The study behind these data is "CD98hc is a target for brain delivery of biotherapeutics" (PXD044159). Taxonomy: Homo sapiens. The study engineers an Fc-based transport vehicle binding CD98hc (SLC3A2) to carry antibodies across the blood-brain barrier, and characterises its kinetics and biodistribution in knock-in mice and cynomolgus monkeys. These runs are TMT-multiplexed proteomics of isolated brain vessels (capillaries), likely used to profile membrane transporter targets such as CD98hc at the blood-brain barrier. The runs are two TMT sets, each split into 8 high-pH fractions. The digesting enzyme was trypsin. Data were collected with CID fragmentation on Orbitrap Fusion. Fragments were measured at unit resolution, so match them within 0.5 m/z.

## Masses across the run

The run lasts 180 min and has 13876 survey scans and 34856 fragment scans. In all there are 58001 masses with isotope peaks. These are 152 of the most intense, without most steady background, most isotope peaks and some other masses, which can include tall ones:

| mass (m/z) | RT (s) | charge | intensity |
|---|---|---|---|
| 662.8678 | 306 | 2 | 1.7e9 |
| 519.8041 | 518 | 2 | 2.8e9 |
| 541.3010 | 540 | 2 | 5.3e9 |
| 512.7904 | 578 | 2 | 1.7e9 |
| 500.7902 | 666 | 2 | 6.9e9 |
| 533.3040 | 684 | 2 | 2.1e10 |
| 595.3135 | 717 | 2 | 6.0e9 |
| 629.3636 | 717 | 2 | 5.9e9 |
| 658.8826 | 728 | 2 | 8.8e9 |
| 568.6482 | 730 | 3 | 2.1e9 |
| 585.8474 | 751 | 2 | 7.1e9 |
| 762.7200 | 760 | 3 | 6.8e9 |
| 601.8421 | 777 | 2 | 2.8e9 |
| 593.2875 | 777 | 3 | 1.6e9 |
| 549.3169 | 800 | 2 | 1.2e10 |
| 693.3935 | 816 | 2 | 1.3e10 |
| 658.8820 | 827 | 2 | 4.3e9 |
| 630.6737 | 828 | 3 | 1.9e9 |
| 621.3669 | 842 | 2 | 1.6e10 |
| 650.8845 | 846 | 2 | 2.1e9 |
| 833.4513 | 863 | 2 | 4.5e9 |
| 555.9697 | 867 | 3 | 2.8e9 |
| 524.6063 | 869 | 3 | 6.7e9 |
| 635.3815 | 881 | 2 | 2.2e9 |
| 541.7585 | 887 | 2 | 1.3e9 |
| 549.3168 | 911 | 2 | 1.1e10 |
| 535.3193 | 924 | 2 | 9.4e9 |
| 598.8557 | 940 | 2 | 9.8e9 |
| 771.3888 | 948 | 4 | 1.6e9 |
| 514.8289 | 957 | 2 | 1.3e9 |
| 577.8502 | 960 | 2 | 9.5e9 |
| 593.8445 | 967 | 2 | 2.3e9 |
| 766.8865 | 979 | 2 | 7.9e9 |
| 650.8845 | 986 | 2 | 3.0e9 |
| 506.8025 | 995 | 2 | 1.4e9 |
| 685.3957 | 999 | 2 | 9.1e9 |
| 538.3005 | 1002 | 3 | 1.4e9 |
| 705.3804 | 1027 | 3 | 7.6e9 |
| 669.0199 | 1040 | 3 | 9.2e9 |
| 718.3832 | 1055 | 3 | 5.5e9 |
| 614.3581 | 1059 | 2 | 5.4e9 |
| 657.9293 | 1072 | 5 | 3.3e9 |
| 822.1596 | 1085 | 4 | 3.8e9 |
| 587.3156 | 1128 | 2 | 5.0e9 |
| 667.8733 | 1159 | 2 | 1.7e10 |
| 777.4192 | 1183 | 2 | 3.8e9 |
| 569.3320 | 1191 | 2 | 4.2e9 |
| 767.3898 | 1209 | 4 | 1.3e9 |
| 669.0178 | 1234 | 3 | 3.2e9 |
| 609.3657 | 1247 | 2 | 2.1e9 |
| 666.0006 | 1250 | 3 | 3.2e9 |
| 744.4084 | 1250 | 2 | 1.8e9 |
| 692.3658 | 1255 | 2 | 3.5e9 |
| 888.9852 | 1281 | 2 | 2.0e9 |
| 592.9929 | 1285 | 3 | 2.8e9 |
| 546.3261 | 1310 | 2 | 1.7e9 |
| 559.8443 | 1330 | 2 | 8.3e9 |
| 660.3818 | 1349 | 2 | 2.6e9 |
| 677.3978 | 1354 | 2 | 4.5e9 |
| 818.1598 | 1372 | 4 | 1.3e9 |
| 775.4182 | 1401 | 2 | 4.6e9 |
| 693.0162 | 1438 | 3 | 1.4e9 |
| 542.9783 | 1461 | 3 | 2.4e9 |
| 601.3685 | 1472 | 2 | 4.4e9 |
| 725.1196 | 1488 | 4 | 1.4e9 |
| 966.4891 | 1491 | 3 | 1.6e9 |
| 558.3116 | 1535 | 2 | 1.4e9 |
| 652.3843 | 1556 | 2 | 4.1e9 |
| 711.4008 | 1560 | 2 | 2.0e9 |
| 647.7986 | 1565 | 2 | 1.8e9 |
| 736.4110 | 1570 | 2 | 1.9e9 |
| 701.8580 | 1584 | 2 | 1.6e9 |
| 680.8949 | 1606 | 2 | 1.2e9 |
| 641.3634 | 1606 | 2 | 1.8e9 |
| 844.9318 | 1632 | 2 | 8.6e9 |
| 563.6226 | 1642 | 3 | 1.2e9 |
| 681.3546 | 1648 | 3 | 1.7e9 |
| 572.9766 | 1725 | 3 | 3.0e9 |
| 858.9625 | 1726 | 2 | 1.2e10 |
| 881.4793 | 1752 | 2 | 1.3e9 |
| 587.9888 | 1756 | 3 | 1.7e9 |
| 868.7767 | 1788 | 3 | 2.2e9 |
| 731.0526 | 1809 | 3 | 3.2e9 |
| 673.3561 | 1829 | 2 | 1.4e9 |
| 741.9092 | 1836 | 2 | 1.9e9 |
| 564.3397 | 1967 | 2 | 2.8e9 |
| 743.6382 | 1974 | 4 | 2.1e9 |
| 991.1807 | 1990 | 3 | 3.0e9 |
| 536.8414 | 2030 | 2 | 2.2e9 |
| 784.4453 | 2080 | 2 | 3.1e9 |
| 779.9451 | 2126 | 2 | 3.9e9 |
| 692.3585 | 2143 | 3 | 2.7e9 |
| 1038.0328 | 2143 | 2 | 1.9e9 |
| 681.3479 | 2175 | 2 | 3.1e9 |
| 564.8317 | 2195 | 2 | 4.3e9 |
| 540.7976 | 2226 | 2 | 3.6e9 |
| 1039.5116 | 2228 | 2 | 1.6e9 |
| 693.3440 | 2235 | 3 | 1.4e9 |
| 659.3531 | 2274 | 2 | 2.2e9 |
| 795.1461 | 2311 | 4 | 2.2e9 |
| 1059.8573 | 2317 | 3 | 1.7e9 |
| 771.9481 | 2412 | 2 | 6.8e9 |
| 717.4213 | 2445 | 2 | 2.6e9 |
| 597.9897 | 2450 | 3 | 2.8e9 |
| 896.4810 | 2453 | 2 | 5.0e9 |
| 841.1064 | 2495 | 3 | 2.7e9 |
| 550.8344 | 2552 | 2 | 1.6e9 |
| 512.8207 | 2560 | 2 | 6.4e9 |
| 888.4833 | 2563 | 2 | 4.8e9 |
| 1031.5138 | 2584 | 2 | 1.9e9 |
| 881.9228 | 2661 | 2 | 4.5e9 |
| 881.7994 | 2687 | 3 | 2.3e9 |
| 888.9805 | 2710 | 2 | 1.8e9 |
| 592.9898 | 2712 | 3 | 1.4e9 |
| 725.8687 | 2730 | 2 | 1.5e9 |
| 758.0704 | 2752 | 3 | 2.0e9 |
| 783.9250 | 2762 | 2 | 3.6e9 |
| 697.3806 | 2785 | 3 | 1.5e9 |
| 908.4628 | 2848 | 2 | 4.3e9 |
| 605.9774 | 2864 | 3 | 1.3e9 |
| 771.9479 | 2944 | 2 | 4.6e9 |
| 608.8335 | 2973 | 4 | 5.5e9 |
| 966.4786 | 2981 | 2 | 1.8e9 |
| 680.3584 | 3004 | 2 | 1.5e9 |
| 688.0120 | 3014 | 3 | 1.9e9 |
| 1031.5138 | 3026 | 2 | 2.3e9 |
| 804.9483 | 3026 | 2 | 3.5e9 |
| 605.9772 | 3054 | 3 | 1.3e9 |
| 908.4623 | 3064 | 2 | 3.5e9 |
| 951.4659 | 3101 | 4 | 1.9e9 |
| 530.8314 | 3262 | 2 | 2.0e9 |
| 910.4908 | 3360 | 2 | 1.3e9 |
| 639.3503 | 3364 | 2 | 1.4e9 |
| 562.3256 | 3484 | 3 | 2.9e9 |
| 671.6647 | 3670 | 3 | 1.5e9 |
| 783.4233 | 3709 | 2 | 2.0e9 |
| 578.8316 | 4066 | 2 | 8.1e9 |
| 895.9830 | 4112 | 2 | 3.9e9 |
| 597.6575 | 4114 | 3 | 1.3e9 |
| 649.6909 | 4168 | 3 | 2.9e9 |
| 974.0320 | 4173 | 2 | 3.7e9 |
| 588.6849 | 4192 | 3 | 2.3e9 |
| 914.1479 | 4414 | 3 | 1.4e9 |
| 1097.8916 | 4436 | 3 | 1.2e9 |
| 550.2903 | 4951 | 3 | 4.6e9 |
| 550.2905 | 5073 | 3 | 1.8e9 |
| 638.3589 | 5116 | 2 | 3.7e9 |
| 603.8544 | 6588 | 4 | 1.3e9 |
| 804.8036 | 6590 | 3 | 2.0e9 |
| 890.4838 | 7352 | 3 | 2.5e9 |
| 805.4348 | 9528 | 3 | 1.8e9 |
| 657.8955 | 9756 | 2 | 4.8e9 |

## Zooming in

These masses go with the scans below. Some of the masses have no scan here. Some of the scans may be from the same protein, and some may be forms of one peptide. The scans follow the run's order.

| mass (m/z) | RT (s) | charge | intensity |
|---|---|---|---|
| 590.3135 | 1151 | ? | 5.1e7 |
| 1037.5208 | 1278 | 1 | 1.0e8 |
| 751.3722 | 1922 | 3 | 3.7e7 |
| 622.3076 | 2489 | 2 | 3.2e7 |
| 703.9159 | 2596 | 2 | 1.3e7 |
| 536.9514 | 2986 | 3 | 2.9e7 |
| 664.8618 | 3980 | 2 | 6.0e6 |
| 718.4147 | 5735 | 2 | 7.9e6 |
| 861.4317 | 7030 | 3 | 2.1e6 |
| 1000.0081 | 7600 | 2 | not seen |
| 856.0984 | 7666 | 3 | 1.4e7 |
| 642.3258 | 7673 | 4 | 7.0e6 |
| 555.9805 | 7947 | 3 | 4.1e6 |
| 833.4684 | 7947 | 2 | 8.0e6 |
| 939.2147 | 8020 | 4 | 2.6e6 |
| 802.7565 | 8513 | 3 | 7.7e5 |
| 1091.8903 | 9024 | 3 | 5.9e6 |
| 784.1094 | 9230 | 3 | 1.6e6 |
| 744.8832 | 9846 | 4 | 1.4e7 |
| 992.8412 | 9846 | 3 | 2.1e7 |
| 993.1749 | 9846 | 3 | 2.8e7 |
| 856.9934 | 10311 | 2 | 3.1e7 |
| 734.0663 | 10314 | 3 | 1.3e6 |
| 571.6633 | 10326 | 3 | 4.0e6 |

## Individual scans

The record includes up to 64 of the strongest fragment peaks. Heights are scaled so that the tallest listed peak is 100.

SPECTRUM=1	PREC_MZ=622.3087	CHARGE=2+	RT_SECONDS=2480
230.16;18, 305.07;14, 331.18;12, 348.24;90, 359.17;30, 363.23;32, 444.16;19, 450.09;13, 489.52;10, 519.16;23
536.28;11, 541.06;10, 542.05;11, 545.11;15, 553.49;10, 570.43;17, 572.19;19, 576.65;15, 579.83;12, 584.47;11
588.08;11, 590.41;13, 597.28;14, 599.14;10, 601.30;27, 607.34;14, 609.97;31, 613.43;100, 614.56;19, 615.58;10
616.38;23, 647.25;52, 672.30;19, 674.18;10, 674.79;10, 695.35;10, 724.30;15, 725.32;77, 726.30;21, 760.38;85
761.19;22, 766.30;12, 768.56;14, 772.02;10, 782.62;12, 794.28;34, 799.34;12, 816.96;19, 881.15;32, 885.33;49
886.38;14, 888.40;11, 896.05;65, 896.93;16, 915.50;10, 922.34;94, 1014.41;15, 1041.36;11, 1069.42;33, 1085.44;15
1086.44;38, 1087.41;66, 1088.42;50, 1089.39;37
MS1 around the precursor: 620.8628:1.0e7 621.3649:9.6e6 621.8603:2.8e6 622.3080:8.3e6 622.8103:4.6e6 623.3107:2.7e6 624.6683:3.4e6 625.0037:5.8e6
Peptide: [TMT6plex]-EC[Carbamidomethyl]QFQFR
Certainty: high
Next best: -
What each peak is:
m/z 450.09: y3 +QFR
m/z 597.28: y4 +F
m/z 725.32: y5 +Q
m/z 363.23: y5(2+)
m/z 885.33: y6 +C[Carbamidomethyl]
m/z 359.17: b1 +[TMT6plex]-E
m/z 519.16: b2 +C[Carbamidomethyl]
m/z 647.25: b3 +Q
m/z 794.28: b4 +F
m/z 922.34: b5 +Q
m/z 1069.42: b6 +F
m/z 305.07: y2-NH3
m/z 331.18: a1
m/z 766.30: a4
m/z 613.43: prec-H2O(2+)
m/z 726.30: y5+i
m/z 886.38: y6+i

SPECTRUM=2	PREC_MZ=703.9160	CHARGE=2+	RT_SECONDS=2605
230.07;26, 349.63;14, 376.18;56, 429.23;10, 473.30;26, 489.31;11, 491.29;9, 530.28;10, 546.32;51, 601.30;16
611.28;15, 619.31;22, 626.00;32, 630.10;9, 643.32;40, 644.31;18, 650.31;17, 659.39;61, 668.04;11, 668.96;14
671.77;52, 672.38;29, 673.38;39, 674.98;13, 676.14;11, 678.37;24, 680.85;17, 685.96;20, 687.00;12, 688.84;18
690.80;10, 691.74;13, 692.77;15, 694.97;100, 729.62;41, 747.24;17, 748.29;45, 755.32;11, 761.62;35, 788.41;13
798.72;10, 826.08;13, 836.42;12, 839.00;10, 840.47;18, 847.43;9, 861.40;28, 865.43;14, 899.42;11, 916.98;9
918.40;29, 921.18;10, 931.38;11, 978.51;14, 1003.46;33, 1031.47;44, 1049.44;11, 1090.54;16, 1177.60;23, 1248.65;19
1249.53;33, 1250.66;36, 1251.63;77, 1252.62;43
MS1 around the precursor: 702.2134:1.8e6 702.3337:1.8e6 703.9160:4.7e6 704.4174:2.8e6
Peptide: [TMT6plex]-SSSQELGLK[TMT6plex]
Certainty: high
Next best: -
What each peak is:
m/z 489.31: y2 +LK[TMT6plex]
m/z 546.32: y3 +G
m/z 659.39: y4 +L
m/z 788.41: y5 +E
m/z 1003.46: y7 +SQ
m/z 1090.54: y8 +S
m/z 491.29: b3 +[TMT6plex]-SSS
m/z 619.31: b4 +Q
m/z 748.29: b5 +E
m/z 861.40: b6 +L
m/z 918.40: b7 +G
m/z 1031.47: b8 +L
m/z 601.30: b4-H2O
m/z 376.18: y1 or a2
m/z 694.97: prec-H2O(2+)

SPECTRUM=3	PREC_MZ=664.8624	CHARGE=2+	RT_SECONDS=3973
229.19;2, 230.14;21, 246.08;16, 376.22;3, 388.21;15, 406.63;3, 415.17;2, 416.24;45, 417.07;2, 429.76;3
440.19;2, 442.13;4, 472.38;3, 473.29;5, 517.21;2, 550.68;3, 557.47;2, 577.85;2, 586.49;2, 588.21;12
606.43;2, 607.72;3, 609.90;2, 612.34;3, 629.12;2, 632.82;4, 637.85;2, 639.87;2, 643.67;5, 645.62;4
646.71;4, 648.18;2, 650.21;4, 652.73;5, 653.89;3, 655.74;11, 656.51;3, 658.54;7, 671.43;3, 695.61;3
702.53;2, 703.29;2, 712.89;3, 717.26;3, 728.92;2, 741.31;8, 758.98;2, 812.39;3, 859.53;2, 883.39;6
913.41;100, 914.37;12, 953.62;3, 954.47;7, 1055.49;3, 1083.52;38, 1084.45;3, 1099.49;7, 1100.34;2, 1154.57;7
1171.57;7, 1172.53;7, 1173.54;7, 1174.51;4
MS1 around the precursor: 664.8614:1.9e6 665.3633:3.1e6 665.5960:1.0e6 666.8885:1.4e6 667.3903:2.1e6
Peptide: [TMT6plex]-WPVQ[Deamidated]AAAEAR
Certainty: high
Next best: -
What each peak is:
m/z 246.08: y2 +AR
m/z 517.21: y5 +AAE
m/z 588.21: y6 +A
m/z 717.26: y7 +Q[Deamidated]
m/z 913.41: y9 +PV
m/z 416.24: b1 +[TMT6plex]-W
m/z 612.34: b3 +PV
m/z 741.31: b4 +Q[Deamidated]
m/z 812.39: b5 +A
m/z 883.39: b6 +A
m/z 954.47: b7 +A
m/z 1083.52: b8 +E
m/z 1154.57: b9 +A
m/z 388.21: a1
m/z 1055.49: a8
m/z 655.74: prec-H2O(2+)
m/z 417.07: b1+i
m/z 914.37: y9+i
m/z 1084.45: b8+i

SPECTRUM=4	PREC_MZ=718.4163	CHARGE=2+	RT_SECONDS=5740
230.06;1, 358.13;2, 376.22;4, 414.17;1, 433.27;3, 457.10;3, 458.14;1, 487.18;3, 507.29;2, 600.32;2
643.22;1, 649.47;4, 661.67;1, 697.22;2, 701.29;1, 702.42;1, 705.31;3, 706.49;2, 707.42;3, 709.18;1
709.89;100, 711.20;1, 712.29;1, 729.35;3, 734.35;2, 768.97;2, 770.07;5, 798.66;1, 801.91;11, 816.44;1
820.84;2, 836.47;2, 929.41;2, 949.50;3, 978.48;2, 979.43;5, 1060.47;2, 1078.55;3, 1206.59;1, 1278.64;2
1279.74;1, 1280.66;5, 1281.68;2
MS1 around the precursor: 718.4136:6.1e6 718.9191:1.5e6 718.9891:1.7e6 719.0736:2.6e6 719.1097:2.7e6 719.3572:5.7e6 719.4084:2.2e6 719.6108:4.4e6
Peptide: [TMT6plex]-QELESLMK[TMT6plex]
Certainty: high
Next best: -
What each peak is:
m/z 376.22: y1 +K[TMT6plex]
m/z 507.29: y2 +M
m/z 707.42: y4 +SL
m/z 949.50: y6 +LE
m/z 1078.55: y7 +E
m/z 487.18: b2 +[TMT6plex]-QE
m/z 600.32: b3 +L
m/z 729.35: b4 +E
m/z 1060.47: b7 +SLM

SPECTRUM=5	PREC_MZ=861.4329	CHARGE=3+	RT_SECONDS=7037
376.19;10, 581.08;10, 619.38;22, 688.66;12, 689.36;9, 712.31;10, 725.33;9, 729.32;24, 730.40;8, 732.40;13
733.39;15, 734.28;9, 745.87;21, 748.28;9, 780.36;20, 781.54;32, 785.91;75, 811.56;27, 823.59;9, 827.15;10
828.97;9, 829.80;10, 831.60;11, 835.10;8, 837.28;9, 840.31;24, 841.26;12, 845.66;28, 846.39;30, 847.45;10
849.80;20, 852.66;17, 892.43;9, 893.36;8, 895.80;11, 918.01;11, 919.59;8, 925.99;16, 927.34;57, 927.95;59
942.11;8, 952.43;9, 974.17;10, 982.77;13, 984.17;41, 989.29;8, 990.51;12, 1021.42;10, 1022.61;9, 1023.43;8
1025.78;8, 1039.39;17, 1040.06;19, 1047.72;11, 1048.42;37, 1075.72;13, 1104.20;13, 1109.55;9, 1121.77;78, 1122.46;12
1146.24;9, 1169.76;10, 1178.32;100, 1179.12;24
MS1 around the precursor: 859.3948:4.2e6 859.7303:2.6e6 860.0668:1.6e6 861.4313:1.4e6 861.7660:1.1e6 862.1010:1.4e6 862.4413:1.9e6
Peptide: NILM[Oxidation]QLYEANSEHAGYLNEK[TMT6plex]
Certainty: high
Next best: -
What each peak is:
m/z 376.19: y1 +K[TMT6plex]
m/z 619.38: y3 +NE
m/z 732.40: y4 +L
m/z 952.43: y6 +GY
m/z 745.87: y11(2+)
m/z 781.54: y12(2+) +A
m/z 927.34: y14(2+) +YE
m/z 984.17: y15(2+) +L
m/z 1048.42: y16(2+) +Q
m/z 1121.77: y17(2+) +M[Oxidation]
m/z 748.28: y17(3+)
m/z 1178.32: y18(2+) +L
m/z 785.91: y18(3+)
m/z 729.32: b6
m/z 892.43: b7 +Y
m/z 1021.42: b8 +E
m/z 780.36: b13(2+)
m/z 925.99: b16(2+) +AGY
m/z 982.77: b17(2+) +L
m/z 1104.20: b19(2+) +NE
m/z 712.31: b6-NH3 or b12(2+)
m/z 730.40: b6+i

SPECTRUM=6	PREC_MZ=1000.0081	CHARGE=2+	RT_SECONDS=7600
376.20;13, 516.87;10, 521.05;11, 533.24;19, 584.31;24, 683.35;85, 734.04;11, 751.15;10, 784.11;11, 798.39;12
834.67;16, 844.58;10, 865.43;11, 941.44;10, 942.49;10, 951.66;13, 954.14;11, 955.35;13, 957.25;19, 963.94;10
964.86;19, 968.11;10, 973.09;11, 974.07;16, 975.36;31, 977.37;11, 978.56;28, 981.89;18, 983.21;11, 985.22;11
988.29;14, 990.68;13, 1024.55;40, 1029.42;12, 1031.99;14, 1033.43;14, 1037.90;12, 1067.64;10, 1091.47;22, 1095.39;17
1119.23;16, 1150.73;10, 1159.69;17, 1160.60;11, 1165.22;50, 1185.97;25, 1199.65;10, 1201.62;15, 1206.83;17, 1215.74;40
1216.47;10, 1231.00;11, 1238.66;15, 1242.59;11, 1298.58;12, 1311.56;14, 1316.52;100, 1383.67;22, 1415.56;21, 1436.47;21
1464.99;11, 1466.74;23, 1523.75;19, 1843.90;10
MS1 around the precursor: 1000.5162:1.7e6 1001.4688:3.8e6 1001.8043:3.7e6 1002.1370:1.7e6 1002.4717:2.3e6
Peptide: [TMT6plex]-DMGPPTFPEDVPALQR
Certainty: fairly high
Next best: -
What each peak is:
m/z 584.31: y5
m/z 683.35: y6 +V
m/z 798.39: y7 +D
m/z 1024.55: y9 +PE
m/z 1466.74: y13
m/z 734.04: y13(2+)
m/z 1523.75: y14 +G
m/z 533.24: b3 +[TMT6plex]-DMG
m/z 975.36: b7
m/z 1201.62: b9 +PE
m/z 1316.52: b10 +D
m/z 1415.56: b11 +V
m/z 1298.58: b10-H2O

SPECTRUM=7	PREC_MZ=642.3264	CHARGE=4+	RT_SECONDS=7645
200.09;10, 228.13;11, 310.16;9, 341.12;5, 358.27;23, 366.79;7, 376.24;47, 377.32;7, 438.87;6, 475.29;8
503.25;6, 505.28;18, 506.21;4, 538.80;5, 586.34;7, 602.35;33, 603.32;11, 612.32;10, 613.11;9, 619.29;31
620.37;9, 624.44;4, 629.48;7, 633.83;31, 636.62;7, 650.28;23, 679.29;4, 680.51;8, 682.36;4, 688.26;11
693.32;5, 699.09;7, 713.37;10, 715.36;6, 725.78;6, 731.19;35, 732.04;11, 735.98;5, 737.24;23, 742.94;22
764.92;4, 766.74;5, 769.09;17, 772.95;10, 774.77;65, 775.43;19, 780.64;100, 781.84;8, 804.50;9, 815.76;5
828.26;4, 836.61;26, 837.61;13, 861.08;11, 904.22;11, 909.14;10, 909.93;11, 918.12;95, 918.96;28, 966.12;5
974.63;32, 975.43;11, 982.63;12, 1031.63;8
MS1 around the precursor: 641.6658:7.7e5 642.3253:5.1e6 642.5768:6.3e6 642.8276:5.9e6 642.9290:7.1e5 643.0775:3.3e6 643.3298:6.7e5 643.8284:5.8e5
Against scan 5, the neutral mass is about 16.00 Da lighter. The peaks in common include that scan's y1 and y3. Moved by the same mass, divided by the ion's charge: that scan's b6 to 713.37, b16(2+) to 918.12, b17(2+) to 974.63, y17(3+) to 742.94, y18(3+) to 780.64.
Peptide: NILMQLYEANSEHAGYLNEK[TMT6plex]
Certainty: high
Next best: -
What each peak is:
m/z 376.24: y1 +K[TMT6plex]
m/z 505.28: y2 +E
m/z 619.29: y3 +N
m/z 310.16: y3(2+)
m/z 366.79: y4(2+) +L
m/z 742.94: y17(3+)
m/z 780.64: y18(3+) +L
m/z 228.13: b2 +NI
m/z 341.12: b3 +L
m/z 713.37: b6 +MQL
m/z 836.61: b15(2+)
m/z 918.12: b16(2+) +Y
m/z 974.63: b17(2+) +L
m/z 1031.63: b18(2+) +N
m/z 358.27: y1-H2O
m/z 715.36: y4-NH3
m/z 200.09: a2
m/z 377.32: y1+i
m/z 506.21: y2+i
m/z 620.37: y3+i

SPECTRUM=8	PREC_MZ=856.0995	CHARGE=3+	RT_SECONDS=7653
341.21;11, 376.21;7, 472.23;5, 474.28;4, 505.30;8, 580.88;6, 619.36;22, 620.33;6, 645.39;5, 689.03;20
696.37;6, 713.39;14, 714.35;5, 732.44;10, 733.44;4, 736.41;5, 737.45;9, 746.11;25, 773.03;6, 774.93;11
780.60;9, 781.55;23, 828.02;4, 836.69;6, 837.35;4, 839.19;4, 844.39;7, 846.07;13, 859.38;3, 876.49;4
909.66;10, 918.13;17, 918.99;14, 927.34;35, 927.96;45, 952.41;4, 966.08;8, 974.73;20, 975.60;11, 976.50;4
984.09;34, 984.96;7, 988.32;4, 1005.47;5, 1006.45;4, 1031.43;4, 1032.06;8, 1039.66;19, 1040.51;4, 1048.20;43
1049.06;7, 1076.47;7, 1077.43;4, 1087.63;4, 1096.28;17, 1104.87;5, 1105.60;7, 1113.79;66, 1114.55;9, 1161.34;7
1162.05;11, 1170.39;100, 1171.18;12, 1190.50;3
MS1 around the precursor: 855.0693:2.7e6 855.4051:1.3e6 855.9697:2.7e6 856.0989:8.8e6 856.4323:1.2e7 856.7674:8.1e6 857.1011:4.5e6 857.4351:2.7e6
The same neutral mass as scan 7, in a different charge state and at about the same time. Recurring here: that scan's b6, b16(2+), b17(2+), b18(2+), y1, y2, y3 and y18(3+).
Peptide: NILMQLYEANSEHAGYLNEK[TMT6plex]
Certainty: high
Next best: -
What each peak is:
m/z 376.21: y1 +K[TMT6plex]
m/z 505.30: y2 +E
m/z 619.36: y3 +N
m/z 732.44: y4 +L
m/z 952.41: y6 +GY
m/z 580.88: y8(2+) +HA
m/z 645.39: y9(2+) +E
m/z 689.03: y10(2+) +S
m/z 746.11: y11(2+) +N
m/z 781.55: y12(2+) +A
m/z 846.07: y13(2+) +E
m/z 927.34: y14(2+) +Y
m/z 984.09: y15(2+) +L
m/z 1048.20: y16(2+) +Q
m/z 1113.79: y17(2+) +M
m/z 1170.39: y18(2+) +L
m/z 780.60: y18(3+)
m/z 341.21: b3 +NIL
m/z 472.23: b4 +M
m/z 713.39: b6 +QL
m/z 876.49: b7 +Y
m/z 1076.47: b9 +EA
m/z 1190.50: b10 +N
m/z 918.13: b16(2+)
m/z 974.73: b17(2+) +L
m/z 1031.43: b18(2+) +N
m/z 1096.28: b19(2+) +E
m/z 696.37: b6-NH3
m/z 620.33: y3+i
m/z 733.44: y4+i
m/z 1077.43: b9+i

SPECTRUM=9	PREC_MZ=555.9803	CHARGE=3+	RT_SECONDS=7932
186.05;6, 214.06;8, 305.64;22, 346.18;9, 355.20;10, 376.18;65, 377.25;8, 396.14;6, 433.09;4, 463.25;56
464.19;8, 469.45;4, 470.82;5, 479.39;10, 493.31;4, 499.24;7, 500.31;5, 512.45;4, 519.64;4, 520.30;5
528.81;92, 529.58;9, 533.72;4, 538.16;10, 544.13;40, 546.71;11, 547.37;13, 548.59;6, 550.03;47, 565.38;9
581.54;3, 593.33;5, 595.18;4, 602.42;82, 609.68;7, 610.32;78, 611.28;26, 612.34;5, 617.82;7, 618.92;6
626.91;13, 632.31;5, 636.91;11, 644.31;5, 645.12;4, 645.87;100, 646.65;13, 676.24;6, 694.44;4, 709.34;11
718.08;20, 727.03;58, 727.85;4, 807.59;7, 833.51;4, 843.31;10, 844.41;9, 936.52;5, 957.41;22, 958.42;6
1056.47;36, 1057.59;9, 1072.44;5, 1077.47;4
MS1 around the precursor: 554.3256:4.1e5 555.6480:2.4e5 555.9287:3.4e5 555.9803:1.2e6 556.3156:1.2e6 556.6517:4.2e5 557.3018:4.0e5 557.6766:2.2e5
Peptide: NVTVTDVDIVFSK[TMT6plex]
Certainty: high
Next best: -
What each peak is:
m/z 376.18: y1 +K[TMT6plex]
m/z 463.25: y2 +S
m/z 610.32: y3 +F
m/z 305.64: y3(2+)
m/z 709.34: y4 +V
m/z 355.20: y4(2+)
m/z 469.45: y6(2+) +DI
m/z 626.91: y9(2+) +TDV
m/z 676.24: y10(2+) +V
m/z 727.03: y11(2+) +T
m/z 214.06: b2 +NV
m/z 957.41: b9
m/z 479.39: b9(2+)
m/z 1056.47: b10 +V
m/z 528.81: b10(2+)
m/z 602.42: b11(2+) +F
m/z 645.87: b12(2+) +S
m/z 617.82: y9-H2O(2+)
m/z 718.08: y11-H2O(2+)
m/z 396.14: b4-H2O
m/z 636.91: b12-H2O(2+)
m/z 186.05: a2
m/z 550.03: prec-H2O(3+)
m/z 377.25: y1+i
m/z 464.19: y2+i
m/z 611.28: y3+i
m/z 958.42: b9+i
m/z 1057.59: b10+i

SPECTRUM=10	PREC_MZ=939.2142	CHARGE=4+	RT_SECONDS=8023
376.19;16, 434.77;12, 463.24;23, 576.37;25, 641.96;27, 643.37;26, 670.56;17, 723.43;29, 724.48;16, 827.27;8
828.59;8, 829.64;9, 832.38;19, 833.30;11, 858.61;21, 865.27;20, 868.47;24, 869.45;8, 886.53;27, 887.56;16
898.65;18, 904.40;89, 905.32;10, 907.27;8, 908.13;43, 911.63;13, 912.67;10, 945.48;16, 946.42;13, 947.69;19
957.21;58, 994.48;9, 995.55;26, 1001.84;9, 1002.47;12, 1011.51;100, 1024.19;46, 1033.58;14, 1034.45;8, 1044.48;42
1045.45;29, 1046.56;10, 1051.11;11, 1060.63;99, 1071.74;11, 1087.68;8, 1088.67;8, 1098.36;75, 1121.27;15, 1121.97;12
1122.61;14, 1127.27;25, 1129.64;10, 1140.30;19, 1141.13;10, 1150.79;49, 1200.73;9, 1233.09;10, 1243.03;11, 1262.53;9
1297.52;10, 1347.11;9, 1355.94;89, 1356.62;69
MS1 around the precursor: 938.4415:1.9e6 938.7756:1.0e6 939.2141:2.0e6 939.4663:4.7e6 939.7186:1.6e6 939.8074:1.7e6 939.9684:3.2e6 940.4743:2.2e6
Peptide: [TMT6plex]-C[Carbamidomethyl]QQEGLVPEGGVEEERDHWQQFYFLSK[TMT6plex]
Certainty: high
Next best: -
What each peak is:
m/z 376.19: y1 +K[TMT6plex]
m/z 463.24: y2 +S
m/z 576.37: y3 +L
m/z 723.43: y4 +F
m/z 886.53: y5 +Y
m/z 1033.58: y6 +F
m/z 828.59: y18(3+)
m/z 1355.94: y20(2+) +PE
m/z 904.40: y20(3+)
m/z 832.38: b5
m/z 945.48: b6 +L
m/z 1044.48: b7 +V
m/z 1140.30: b18(2+)
m/z 1233.09: b19(2+) +W
m/z 908.13: b21(3+) +QQ
m/z 1011.51: b23(3+) +FY
m/z 868.47: y5-H2O
m/z 1356.62: a11
m/z 1071.74: y14(2+) or b17(2+)
m/z 724.48: y4+i
m/z 833.30: b5+i
m/z 887.56: y5+i
m/z 1034.45: y6+i
m/z 1045.45: b7+i

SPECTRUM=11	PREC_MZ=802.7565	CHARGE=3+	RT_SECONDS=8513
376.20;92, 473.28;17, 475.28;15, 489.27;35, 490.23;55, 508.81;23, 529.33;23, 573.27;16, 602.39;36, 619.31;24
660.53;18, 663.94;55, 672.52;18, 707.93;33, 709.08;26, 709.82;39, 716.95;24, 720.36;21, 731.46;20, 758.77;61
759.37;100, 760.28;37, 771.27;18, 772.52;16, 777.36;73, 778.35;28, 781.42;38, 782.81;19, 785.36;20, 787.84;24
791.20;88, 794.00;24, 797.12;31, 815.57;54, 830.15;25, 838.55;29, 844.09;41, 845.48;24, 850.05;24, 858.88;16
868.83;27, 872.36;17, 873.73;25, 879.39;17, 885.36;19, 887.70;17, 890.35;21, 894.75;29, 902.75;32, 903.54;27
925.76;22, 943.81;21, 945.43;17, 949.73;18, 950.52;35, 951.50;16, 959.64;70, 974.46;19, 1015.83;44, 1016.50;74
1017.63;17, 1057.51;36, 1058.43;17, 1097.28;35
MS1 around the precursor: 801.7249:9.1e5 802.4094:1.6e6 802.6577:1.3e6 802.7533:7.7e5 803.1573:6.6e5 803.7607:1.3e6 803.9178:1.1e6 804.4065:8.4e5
Peptide: [TMT6plex]-NLADEDAVSC[Carbamidomethyl]LVLGTENK[TMT6plex]
Certainty: high
Next best: -
What each peak is:
m/z 376.20: y1 +K[TMT6plex]
m/z 490.23: y2 +N
m/z 619.31: y3 +E
m/z 720.36: y4 +T
m/z 777.36: y5 +G
m/z 890.35: y6 +L
m/z 772.52: b5
m/z 1057.51: b8 +DAV
m/z 709.82: b11(2+) +SC[Carbamidomethyl]L
m/z 758.77: b12(2+) +V
m/z 815.57: b13(2+) +L
m/z 844.09: b14(2+) +G
m/z 894.75: b15(2+) +T
m/z 1016.50: b17(2+) +EN
m/z 473.28: y2-NH3
m/z 872.36: y6-H2O
m/z 778.35: y5+i
m/z 1058.43: b8+i

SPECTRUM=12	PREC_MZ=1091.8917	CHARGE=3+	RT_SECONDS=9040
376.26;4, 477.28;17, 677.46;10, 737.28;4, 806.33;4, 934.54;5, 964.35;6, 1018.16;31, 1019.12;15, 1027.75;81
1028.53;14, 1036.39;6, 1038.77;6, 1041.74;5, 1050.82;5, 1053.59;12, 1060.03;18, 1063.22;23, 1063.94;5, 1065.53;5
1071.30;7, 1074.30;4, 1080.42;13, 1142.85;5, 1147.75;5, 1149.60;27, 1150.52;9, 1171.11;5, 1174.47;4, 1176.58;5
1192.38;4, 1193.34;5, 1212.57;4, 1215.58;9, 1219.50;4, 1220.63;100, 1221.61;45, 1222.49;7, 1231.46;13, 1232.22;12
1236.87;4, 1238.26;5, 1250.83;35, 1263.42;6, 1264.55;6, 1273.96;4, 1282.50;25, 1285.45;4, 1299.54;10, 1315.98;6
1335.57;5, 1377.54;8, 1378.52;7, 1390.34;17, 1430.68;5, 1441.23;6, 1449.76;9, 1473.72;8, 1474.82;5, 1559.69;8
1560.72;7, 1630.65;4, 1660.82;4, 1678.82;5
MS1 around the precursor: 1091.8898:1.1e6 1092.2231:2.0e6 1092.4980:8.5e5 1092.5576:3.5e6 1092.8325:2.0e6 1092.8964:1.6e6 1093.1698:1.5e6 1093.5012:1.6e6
Peptide: [TMT6plex]-LSENTDFLAPGVSSFTDSNQQESITK[TMT6plex]
Certainty: high
Next best: -
What each peak is:
m/z 376.26: y1 +K[TMT6plex]
m/z 477.28: y2 +T
m/z 677.46: y4 +SI
m/z 806.33: y5 +E
m/z 934.54: y6 +Q
m/z 1176.58: y8 +NQ
m/z 1027.75: y17(2+)
m/z 1063.22: y18(2+) +A
m/z 1193.34: y20(2+) +FL
m/z 1250.83: y21(2+) +D
m/z 1036.39: b7
m/z 1149.60: b8 +L
m/z 1220.63: b9 +A
m/z 1473.72: b12 +PGV
m/z 1449.76: b25(2+)
m/z 1390.34: b24-H2O(2+)
m/z 1299.54: b22(2+) or b10-H2O
m/z 1150.52: b8+i
m/z 1221.61: b9+i
m/z 1474.82: b12+i

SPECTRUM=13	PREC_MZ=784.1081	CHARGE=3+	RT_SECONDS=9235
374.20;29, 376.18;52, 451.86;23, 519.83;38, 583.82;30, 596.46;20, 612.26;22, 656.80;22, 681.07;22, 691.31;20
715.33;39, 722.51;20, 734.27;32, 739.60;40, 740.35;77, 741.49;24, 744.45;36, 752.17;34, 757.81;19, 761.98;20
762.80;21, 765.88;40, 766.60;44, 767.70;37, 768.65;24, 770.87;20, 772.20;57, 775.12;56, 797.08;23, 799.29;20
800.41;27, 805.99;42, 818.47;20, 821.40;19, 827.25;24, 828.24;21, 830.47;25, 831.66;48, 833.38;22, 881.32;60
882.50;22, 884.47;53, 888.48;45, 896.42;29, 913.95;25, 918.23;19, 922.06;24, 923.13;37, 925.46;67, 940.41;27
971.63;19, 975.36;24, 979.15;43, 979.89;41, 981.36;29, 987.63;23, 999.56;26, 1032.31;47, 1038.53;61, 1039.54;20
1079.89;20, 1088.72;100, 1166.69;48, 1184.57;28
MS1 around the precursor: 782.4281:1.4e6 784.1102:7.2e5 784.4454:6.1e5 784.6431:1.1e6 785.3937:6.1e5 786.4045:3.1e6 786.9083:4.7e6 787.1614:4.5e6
Peptide: [TMT6plex]-AALETPIIQGQDGSPELLIR
Certainty: fairly high
Next best: -
What each peak is:
m/z 740.35: y6
m/z 884.47: y8 +GS
m/z 999.56: y9 +D
m/z 1184.57: y11 +GQ
m/z 656.80: y12(2+) +Q
m/z 818.47: y15(2+) +PII
m/z 715.33: b5
m/z 925.46: b7 +PI
m/z 1038.53: b8 +I
m/z 1166.69: b9 +Q
m/z 612.26: b10(2+) +G
m/z 734.27: b12(2+) +QD
m/z 762.80: b13(2+) +G
m/z 805.99: b14(2+) +S
m/z 975.36: b17(2+) +PEL
m/z 1032.31: b18(2+) +L
m/z 1088.72: b19(2+) +I
m/z 797.08: b14-H2O(2+)
m/z 583.82: y11-H2O(2+) or b9(2+)
m/z 741.49: y6+i
m/z 1039.54: b8+i

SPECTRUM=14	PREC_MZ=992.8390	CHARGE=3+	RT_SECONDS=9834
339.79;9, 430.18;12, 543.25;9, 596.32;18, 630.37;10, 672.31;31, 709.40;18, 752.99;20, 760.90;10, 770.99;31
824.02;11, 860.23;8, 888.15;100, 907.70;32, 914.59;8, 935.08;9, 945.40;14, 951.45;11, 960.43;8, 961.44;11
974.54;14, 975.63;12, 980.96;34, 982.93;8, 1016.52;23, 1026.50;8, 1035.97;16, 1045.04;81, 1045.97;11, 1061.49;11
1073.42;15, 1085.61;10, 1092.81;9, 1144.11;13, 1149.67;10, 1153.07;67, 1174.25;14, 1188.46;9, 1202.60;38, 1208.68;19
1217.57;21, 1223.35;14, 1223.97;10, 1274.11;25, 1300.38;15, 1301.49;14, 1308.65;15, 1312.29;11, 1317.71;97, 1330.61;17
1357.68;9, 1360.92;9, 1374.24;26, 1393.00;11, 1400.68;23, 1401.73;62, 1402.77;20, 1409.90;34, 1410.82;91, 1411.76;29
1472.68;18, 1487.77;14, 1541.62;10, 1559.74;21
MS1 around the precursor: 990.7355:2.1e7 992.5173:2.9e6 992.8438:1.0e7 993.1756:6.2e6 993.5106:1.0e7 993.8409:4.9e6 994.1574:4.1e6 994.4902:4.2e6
Peptide: [TMT6plex]-LSLESEGAGEGAAASPELSALEEAFRR
Certainty: high
Next best: -
What each peak is:
m/z 339.79: y5(2+)
m/z 596.32: y10(2+)
m/z 709.40: y12(2+) +PE
m/z 752.99: y13(2+) +S
m/z 824.02: y15(2+) +AA
m/z 888.15: y17(2+) +GA
m/z 980.96: y19(2+) +GE
m/z 1045.04: y21(2+) +GA
m/z 1153.07: y23(2+) +SE
m/z 1217.57: y24(2+) +E
m/z 1274.11: y25(2+) +L
m/z 1317.71: y26(2+) +S
m/z 430.18: b2 +[TMT6plex]-LS
m/z 543.25: b3 +L
m/z 672.31: b4 +E
m/z 945.40: b7 +SEG
m/z 1073.42: b9 +AG
m/z 1202.60: b10 +E
m/z 1330.61: b12 +GA
m/z 1472.68: b14 +AA
m/z 1559.74: b15 +S
m/z 1085.61: b21(2+)
m/z 1061.49: y9-NH3
m/z 1400.68: y12-NH3
m/z 1035.97: y21-H2O(2+)
m/z 1144.11: y23-H2O(2+)
m/z 1208.68: y24-H2O(2+)
m/z 1308.65: y26-H2O(2+)
m/z 1016.52: b8 or y20(2+)
m/z 1401.73: b26(2+) or b13

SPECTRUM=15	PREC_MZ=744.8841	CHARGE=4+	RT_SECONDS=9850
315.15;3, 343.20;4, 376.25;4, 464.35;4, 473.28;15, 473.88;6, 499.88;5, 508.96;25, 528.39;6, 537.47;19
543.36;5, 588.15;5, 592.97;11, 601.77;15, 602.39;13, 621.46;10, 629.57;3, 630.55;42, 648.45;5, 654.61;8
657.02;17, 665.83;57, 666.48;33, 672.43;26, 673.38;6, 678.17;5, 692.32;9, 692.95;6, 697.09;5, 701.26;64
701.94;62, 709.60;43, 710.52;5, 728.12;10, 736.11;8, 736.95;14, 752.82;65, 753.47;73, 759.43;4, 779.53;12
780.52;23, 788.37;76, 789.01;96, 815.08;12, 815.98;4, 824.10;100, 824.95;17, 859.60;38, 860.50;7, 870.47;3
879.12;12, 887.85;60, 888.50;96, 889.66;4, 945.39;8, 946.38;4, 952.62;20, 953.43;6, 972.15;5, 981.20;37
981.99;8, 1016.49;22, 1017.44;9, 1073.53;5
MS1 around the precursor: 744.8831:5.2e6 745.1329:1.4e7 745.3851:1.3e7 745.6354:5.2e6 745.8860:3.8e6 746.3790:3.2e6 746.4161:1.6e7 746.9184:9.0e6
The same neutral mass as scan 14, at another charge and at about the same time. Shared peaks include scan 14's b4, b7, b9, y12(2+), y13(2+), y15(2+), y17(2+) and y19(2+).
Peptide: [TMT6plex]-LSLESEGAGEGAAASPELSALEEAFRR
Certainty: high
Next best: -
What each peak is:
m/z 709.60: y12(2+)
m/z 752.82: y13(2+) +S
m/z 788.37: y14(2+) +A
m/z 824.10: y15(2+) +A
m/z 859.60: y16(2+) +A
m/z 887.85: y17(2+) +G
m/z 952.62: y18(2+) +E
m/z 981.20: y19(2+) +G
m/z 343.20: b1 +[TMT6plex]-L
m/z 543.36: b3 +SL
m/z 672.43: b4 +E
m/z 759.43: b5 +S
m/z 888.50: b6 +E
m/z 945.39: b7 +G
m/z 508.96: b8(2+) +A
m/z 1073.53: b9 +G
m/z 537.47: b9(2+)
m/z 601.77: b10(2+) +E
m/z 701.26: b13(2+) +GAA
m/z 736.95: b14(2+) +A
m/z 780.52: b15(2+) +S
m/z 779.53: y14-H2O(2+)
m/z 815.08: y15-H2O(2+)
m/z 870.47: b6-H2O
m/z 692.32: b13-H2O(2+)
m/z 728.12: b14-H2O(2+)
m/z 879.12: y17-H2O(2+) or y26(3+)
m/z 1016.49: b8 or y20(2+)
m/z 673.38: b4+i
m/z 889.66: b6+i
m/z 946.38: b7+i

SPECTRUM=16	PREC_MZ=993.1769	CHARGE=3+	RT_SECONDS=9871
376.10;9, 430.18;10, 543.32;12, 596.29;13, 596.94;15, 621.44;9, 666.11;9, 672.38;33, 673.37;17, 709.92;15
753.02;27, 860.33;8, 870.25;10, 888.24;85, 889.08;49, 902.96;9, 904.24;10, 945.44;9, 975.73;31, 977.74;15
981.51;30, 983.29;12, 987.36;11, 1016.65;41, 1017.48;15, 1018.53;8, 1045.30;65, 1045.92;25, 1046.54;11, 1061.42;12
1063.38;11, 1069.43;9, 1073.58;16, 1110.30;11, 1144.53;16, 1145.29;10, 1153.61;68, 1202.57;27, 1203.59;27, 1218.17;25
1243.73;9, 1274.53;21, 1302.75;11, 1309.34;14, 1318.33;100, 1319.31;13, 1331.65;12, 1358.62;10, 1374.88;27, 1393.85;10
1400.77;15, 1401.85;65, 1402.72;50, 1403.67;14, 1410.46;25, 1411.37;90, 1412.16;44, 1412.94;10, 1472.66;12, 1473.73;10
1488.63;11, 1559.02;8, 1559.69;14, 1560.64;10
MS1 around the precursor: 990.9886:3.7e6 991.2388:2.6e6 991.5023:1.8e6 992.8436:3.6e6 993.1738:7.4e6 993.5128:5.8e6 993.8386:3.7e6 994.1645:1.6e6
Peptide: no peptide assigned

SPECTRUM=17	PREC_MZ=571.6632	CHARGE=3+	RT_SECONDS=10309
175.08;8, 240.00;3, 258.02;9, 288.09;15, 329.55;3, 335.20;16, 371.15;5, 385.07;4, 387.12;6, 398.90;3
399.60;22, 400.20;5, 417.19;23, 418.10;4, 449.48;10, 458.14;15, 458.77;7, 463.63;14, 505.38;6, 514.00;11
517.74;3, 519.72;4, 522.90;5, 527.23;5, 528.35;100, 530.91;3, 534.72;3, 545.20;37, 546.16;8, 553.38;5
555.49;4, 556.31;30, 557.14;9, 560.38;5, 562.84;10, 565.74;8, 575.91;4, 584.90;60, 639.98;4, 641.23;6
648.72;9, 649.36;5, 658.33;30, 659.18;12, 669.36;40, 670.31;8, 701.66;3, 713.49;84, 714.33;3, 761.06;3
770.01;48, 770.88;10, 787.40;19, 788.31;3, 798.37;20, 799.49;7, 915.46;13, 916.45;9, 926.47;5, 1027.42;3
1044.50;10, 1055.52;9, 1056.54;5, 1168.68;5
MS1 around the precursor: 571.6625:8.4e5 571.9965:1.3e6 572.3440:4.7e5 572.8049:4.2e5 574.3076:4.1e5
Peptide: [TMT6plex]-VNLLEQELQELR
Certainty: high
Next best: -
What each peak is:
m/z 175.08: y1 +R
m/z 288.09: y2 +L
m/z 417.19: y3 +E
m/z 545.20: y4 +Q
m/z 658.33: y5 +L
m/z 787.40: y6 +E
m/z 915.46: y7 +Q
m/z 458.14: y7(2+)
m/z 1044.50: y8 +E
m/z 522.90: y8(2+)
m/z 556.31: b3 +[TMT6plex]-VNL
m/z 669.36: b4 +L
m/z 335.20: b4(2+)
m/z 798.37: b5 +E
m/z 926.47: b6 +Q
m/z 463.63: b6(2+)
m/z 1055.52: b7 +E
m/z 1168.68: b8 +L
m/z 584.90: b8(2+)
m/z 648.72: b9(2+) +Q
m/z 713.49: b10(2+) +E
m/z 770.01: b11(2+) +L
m/z 400.20: y3-NH3
m/z 527.23: y4-H2O
m/z 1027.42: y8-NH3
m/z 575.91: b8-H2O(2+)
m/z 639.98: b9-H2O(2+)
m/z 761.06: b11-H2O(2+)
m/z 528.35: a3 or b7(2+)
m/z 565.74: prec-H2O(3+)
m/z 418.10: y3+i
m/z 546.16: y4+i
m/z 557.14: b3+i
m/z 659.18: y5+i
m/z 670.31: b4+i
m/z 788.31: y6+i
m/z 799.49: b5+i
m/z 916.45: y7+i
m/z 1056.54: b7+i

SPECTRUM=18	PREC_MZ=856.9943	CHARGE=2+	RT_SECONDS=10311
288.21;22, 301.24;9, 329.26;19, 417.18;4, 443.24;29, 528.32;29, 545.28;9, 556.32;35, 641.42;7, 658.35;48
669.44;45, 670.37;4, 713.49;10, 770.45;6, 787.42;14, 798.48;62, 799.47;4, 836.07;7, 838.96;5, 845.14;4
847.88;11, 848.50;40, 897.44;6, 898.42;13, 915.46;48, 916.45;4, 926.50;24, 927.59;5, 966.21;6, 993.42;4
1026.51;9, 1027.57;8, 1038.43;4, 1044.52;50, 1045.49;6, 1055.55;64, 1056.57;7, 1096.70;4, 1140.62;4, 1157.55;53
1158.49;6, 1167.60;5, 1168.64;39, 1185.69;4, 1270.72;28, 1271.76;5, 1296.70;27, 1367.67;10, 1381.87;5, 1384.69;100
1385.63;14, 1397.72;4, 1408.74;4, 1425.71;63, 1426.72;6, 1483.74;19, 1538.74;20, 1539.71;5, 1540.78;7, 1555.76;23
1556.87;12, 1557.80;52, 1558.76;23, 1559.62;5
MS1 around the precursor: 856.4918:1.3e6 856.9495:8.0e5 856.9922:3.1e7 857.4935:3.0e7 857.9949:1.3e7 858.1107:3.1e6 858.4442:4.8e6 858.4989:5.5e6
Same neutral mass as scan 17, in a different charge state and at about the same time. The peaks in common include that scan's b8, y2, y3, y4, y5, y6, y7 and y8.
Peptide: [TMT6plex]-VNLLEQELQELR
Certainty: high
Next best: -
What each peak is:
m/z 288.21: y2 +LR
m/z 417.18: y3 +E
m/z 545.28: y4 +Q
m/z 658.35: y5 +L
m/z 787.42: y6 +E
m/z 915.46: y7 +Q
m/z 1044.52: y8 +E
m/z 1157.55: y9 +L
m/z 1270.72: y10 +L
m/z 1384.69: y11 +N
m/z 329.26: b1 +[TMT6plex]-V
m/z 443.24: b2 +N
m/z 556.32: b3 +L
m/z 669.44: b4 +L
m/z 798.48: b5 +E
m/z 926.50: b6 +Q
m/z 1055.55: b7 +E
m/z 1168.64: b8 +L
m/z 1296.70: b9 +Q
m/z 1425.71: b10 +E
m/z 1538.74: b11 +L
m/z 897.44: y7-H2O
m/z 898.42: y7-NH3
m/z 1026.51: y8-H2O
m/z 1367.67: y11-NH3
m/z 1038.43: b7-NH3
m/z 1408.74: b10-NH3
m/z 301.24: a1
m/z 528.32: a3
m/z 1397.72: a10
m/z 847.88: prec-H2O(2+)
m/z 670.37: b4+i
m/z 799.47: b5+i
m/z 916.45: y7+i
m/z 927.59: b6+i
m/z 1045.49: y8+i
m/z 1056.57: b7+i
m/z 1158.49: y9+i
m/z 1271.76: y10+i
m/z 1385.63: y11+i
m/z 1426.72: b10+i
m/z 1539.71: b11+i

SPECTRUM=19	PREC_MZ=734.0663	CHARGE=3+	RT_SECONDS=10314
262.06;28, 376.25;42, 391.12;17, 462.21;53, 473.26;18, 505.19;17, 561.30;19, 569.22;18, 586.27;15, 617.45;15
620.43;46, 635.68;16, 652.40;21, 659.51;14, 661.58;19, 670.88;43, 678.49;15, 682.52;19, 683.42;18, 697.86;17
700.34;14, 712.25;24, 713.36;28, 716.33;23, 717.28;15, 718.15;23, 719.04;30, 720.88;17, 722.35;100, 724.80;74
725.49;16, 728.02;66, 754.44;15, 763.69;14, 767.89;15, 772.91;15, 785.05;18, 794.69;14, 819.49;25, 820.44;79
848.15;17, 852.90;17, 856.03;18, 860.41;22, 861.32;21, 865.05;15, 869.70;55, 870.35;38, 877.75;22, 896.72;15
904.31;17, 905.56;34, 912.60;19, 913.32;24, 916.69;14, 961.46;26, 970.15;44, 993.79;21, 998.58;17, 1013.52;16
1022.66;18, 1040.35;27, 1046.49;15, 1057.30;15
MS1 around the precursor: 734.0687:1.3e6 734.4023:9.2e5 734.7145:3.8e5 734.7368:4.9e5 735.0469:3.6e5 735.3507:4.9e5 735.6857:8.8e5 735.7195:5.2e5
Peptide: [TMT6plex]-EAVQVLEQLTNNAVAESR
Certainty: high
Next best: -
What each peak is:
m/z 262.06: y2 +SR
m/z 391.12: y3 +E
m/z 462.21: y4 +A
m/z 561.30: y5 +V
m/z 860.41: y8 +NNA
m/z 961.46: y9 +T
m/z 772.91: y14(2+)
m/z 998.58: b7
m/z 620.43: b9(2+) +QL
m/z 670.88: b10(2+) +T
m/z 785.05: b12(2+) +NN
m/z 820.44: b13(2+) +A
m/z 870.35: b14(2+) +V
m/z 905.56: b15(2+) +A
m/z 970.15: b16(2+) +E
m/z 1013.52: b17(2+) +S
m/z 719.04: b11-H2O(2+)

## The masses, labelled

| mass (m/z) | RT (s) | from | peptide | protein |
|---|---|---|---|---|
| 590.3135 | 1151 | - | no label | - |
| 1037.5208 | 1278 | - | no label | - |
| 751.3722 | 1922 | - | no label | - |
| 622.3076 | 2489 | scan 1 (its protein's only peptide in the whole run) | [TMT6plex]-EC[Carbamidomethyl]QFQFR | WNT7A (or a close relative) (rests on one peptide) |
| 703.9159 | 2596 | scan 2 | [TMT6plex]-SSSQELGLK[TMT6plex] | SPARCL1 |
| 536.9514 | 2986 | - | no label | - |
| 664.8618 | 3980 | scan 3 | [TMT6plex]-WPVQ[Deamidated]AAAEAR | MAP6 |
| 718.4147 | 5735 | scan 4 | [TMT6plex]-QELESLMK[TMT6plex] | LZTS1 |
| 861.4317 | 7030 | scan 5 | NILM[Oxidation]QLYEANSEHAGYLNEK[TMT6plex] | SPARCL1 |
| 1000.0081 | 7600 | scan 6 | [TMT6plex]-DMGPPTFPEDVPALQR | LZTS1 |
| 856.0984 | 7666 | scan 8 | NILMQLYEANSEHAGYLNEK[TMT6plex] | SPARCL1 |
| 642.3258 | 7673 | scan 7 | NILMQLYEANSEHAGYLNEK[TMT6plex] | SPARCL1 |
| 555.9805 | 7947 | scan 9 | NVTVTDVDIVFSK[TMT6plex] | TPPP |
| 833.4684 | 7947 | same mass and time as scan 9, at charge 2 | NVTVTDVDIVFSK[TMT6plex] | TPPP |
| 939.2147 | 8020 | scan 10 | [TMT6plex]-C[Carbamidomethyl]QQEGLVPEGGVEEERDHWQQFYFLSK[TMT6plex] | FBXO2 |
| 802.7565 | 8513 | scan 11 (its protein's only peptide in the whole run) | [TMT6plex]-NLADEDAVSC[Carbamidomethyl]LVLGTENK[TMT6plex] | BBS1 (rests on one peptide) |
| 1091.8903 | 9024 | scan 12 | [TMT6plex]-LSENTDFLAPGVSSFTDSNQQESITK[TMT6plex] | SPARCL1 |
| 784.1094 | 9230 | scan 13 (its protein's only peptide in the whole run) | [TMT6plex]-AALETPIIQGQDGSPELLIR | CUL9 (rests on one peptide) |
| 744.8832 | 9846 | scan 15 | [TMT6plex]-LSLESEGAGEGAAASPELSALEEAFRR | TPPP |
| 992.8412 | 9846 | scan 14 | [TMT6plex]-LSLESEGAGEGAAASPELSALEEAFRR | TPPP |
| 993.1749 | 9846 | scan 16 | no label | - |
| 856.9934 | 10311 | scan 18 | [TMT6plex]-VNLLEQELQELR | LZTS1 |
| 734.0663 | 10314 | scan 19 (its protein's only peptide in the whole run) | [TMT6plex]-EAVQVLEQLTNNAVAESR | IFT122 (rests on one peptide) |
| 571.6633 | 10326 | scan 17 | [TMT6plex]-VNLLEQELQELR | LZTS1 |

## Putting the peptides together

- Scans 2, 5, 7, 8 and 12: 3 peptides of SPARC-like protein 1 (SPARCL1, Q14515). These scans cover residues 90-98, 134-159 and 533-552 of its 664 residues.
- Scans 4, 6, 17 and 18: 3 peptides of Leucine zipper putative tumor suppressor 1 (LZTS1, Q9Y250). These scans cover residues 347-354, 468-479 and 487-502 of its 596 residues.
- Scans 9, 14 and 15: 2 peptides of Tubulin polymerization-promoting protein (TPPP, O94811). These scans cover residues 31-57 and 90-102 of its 219 residues.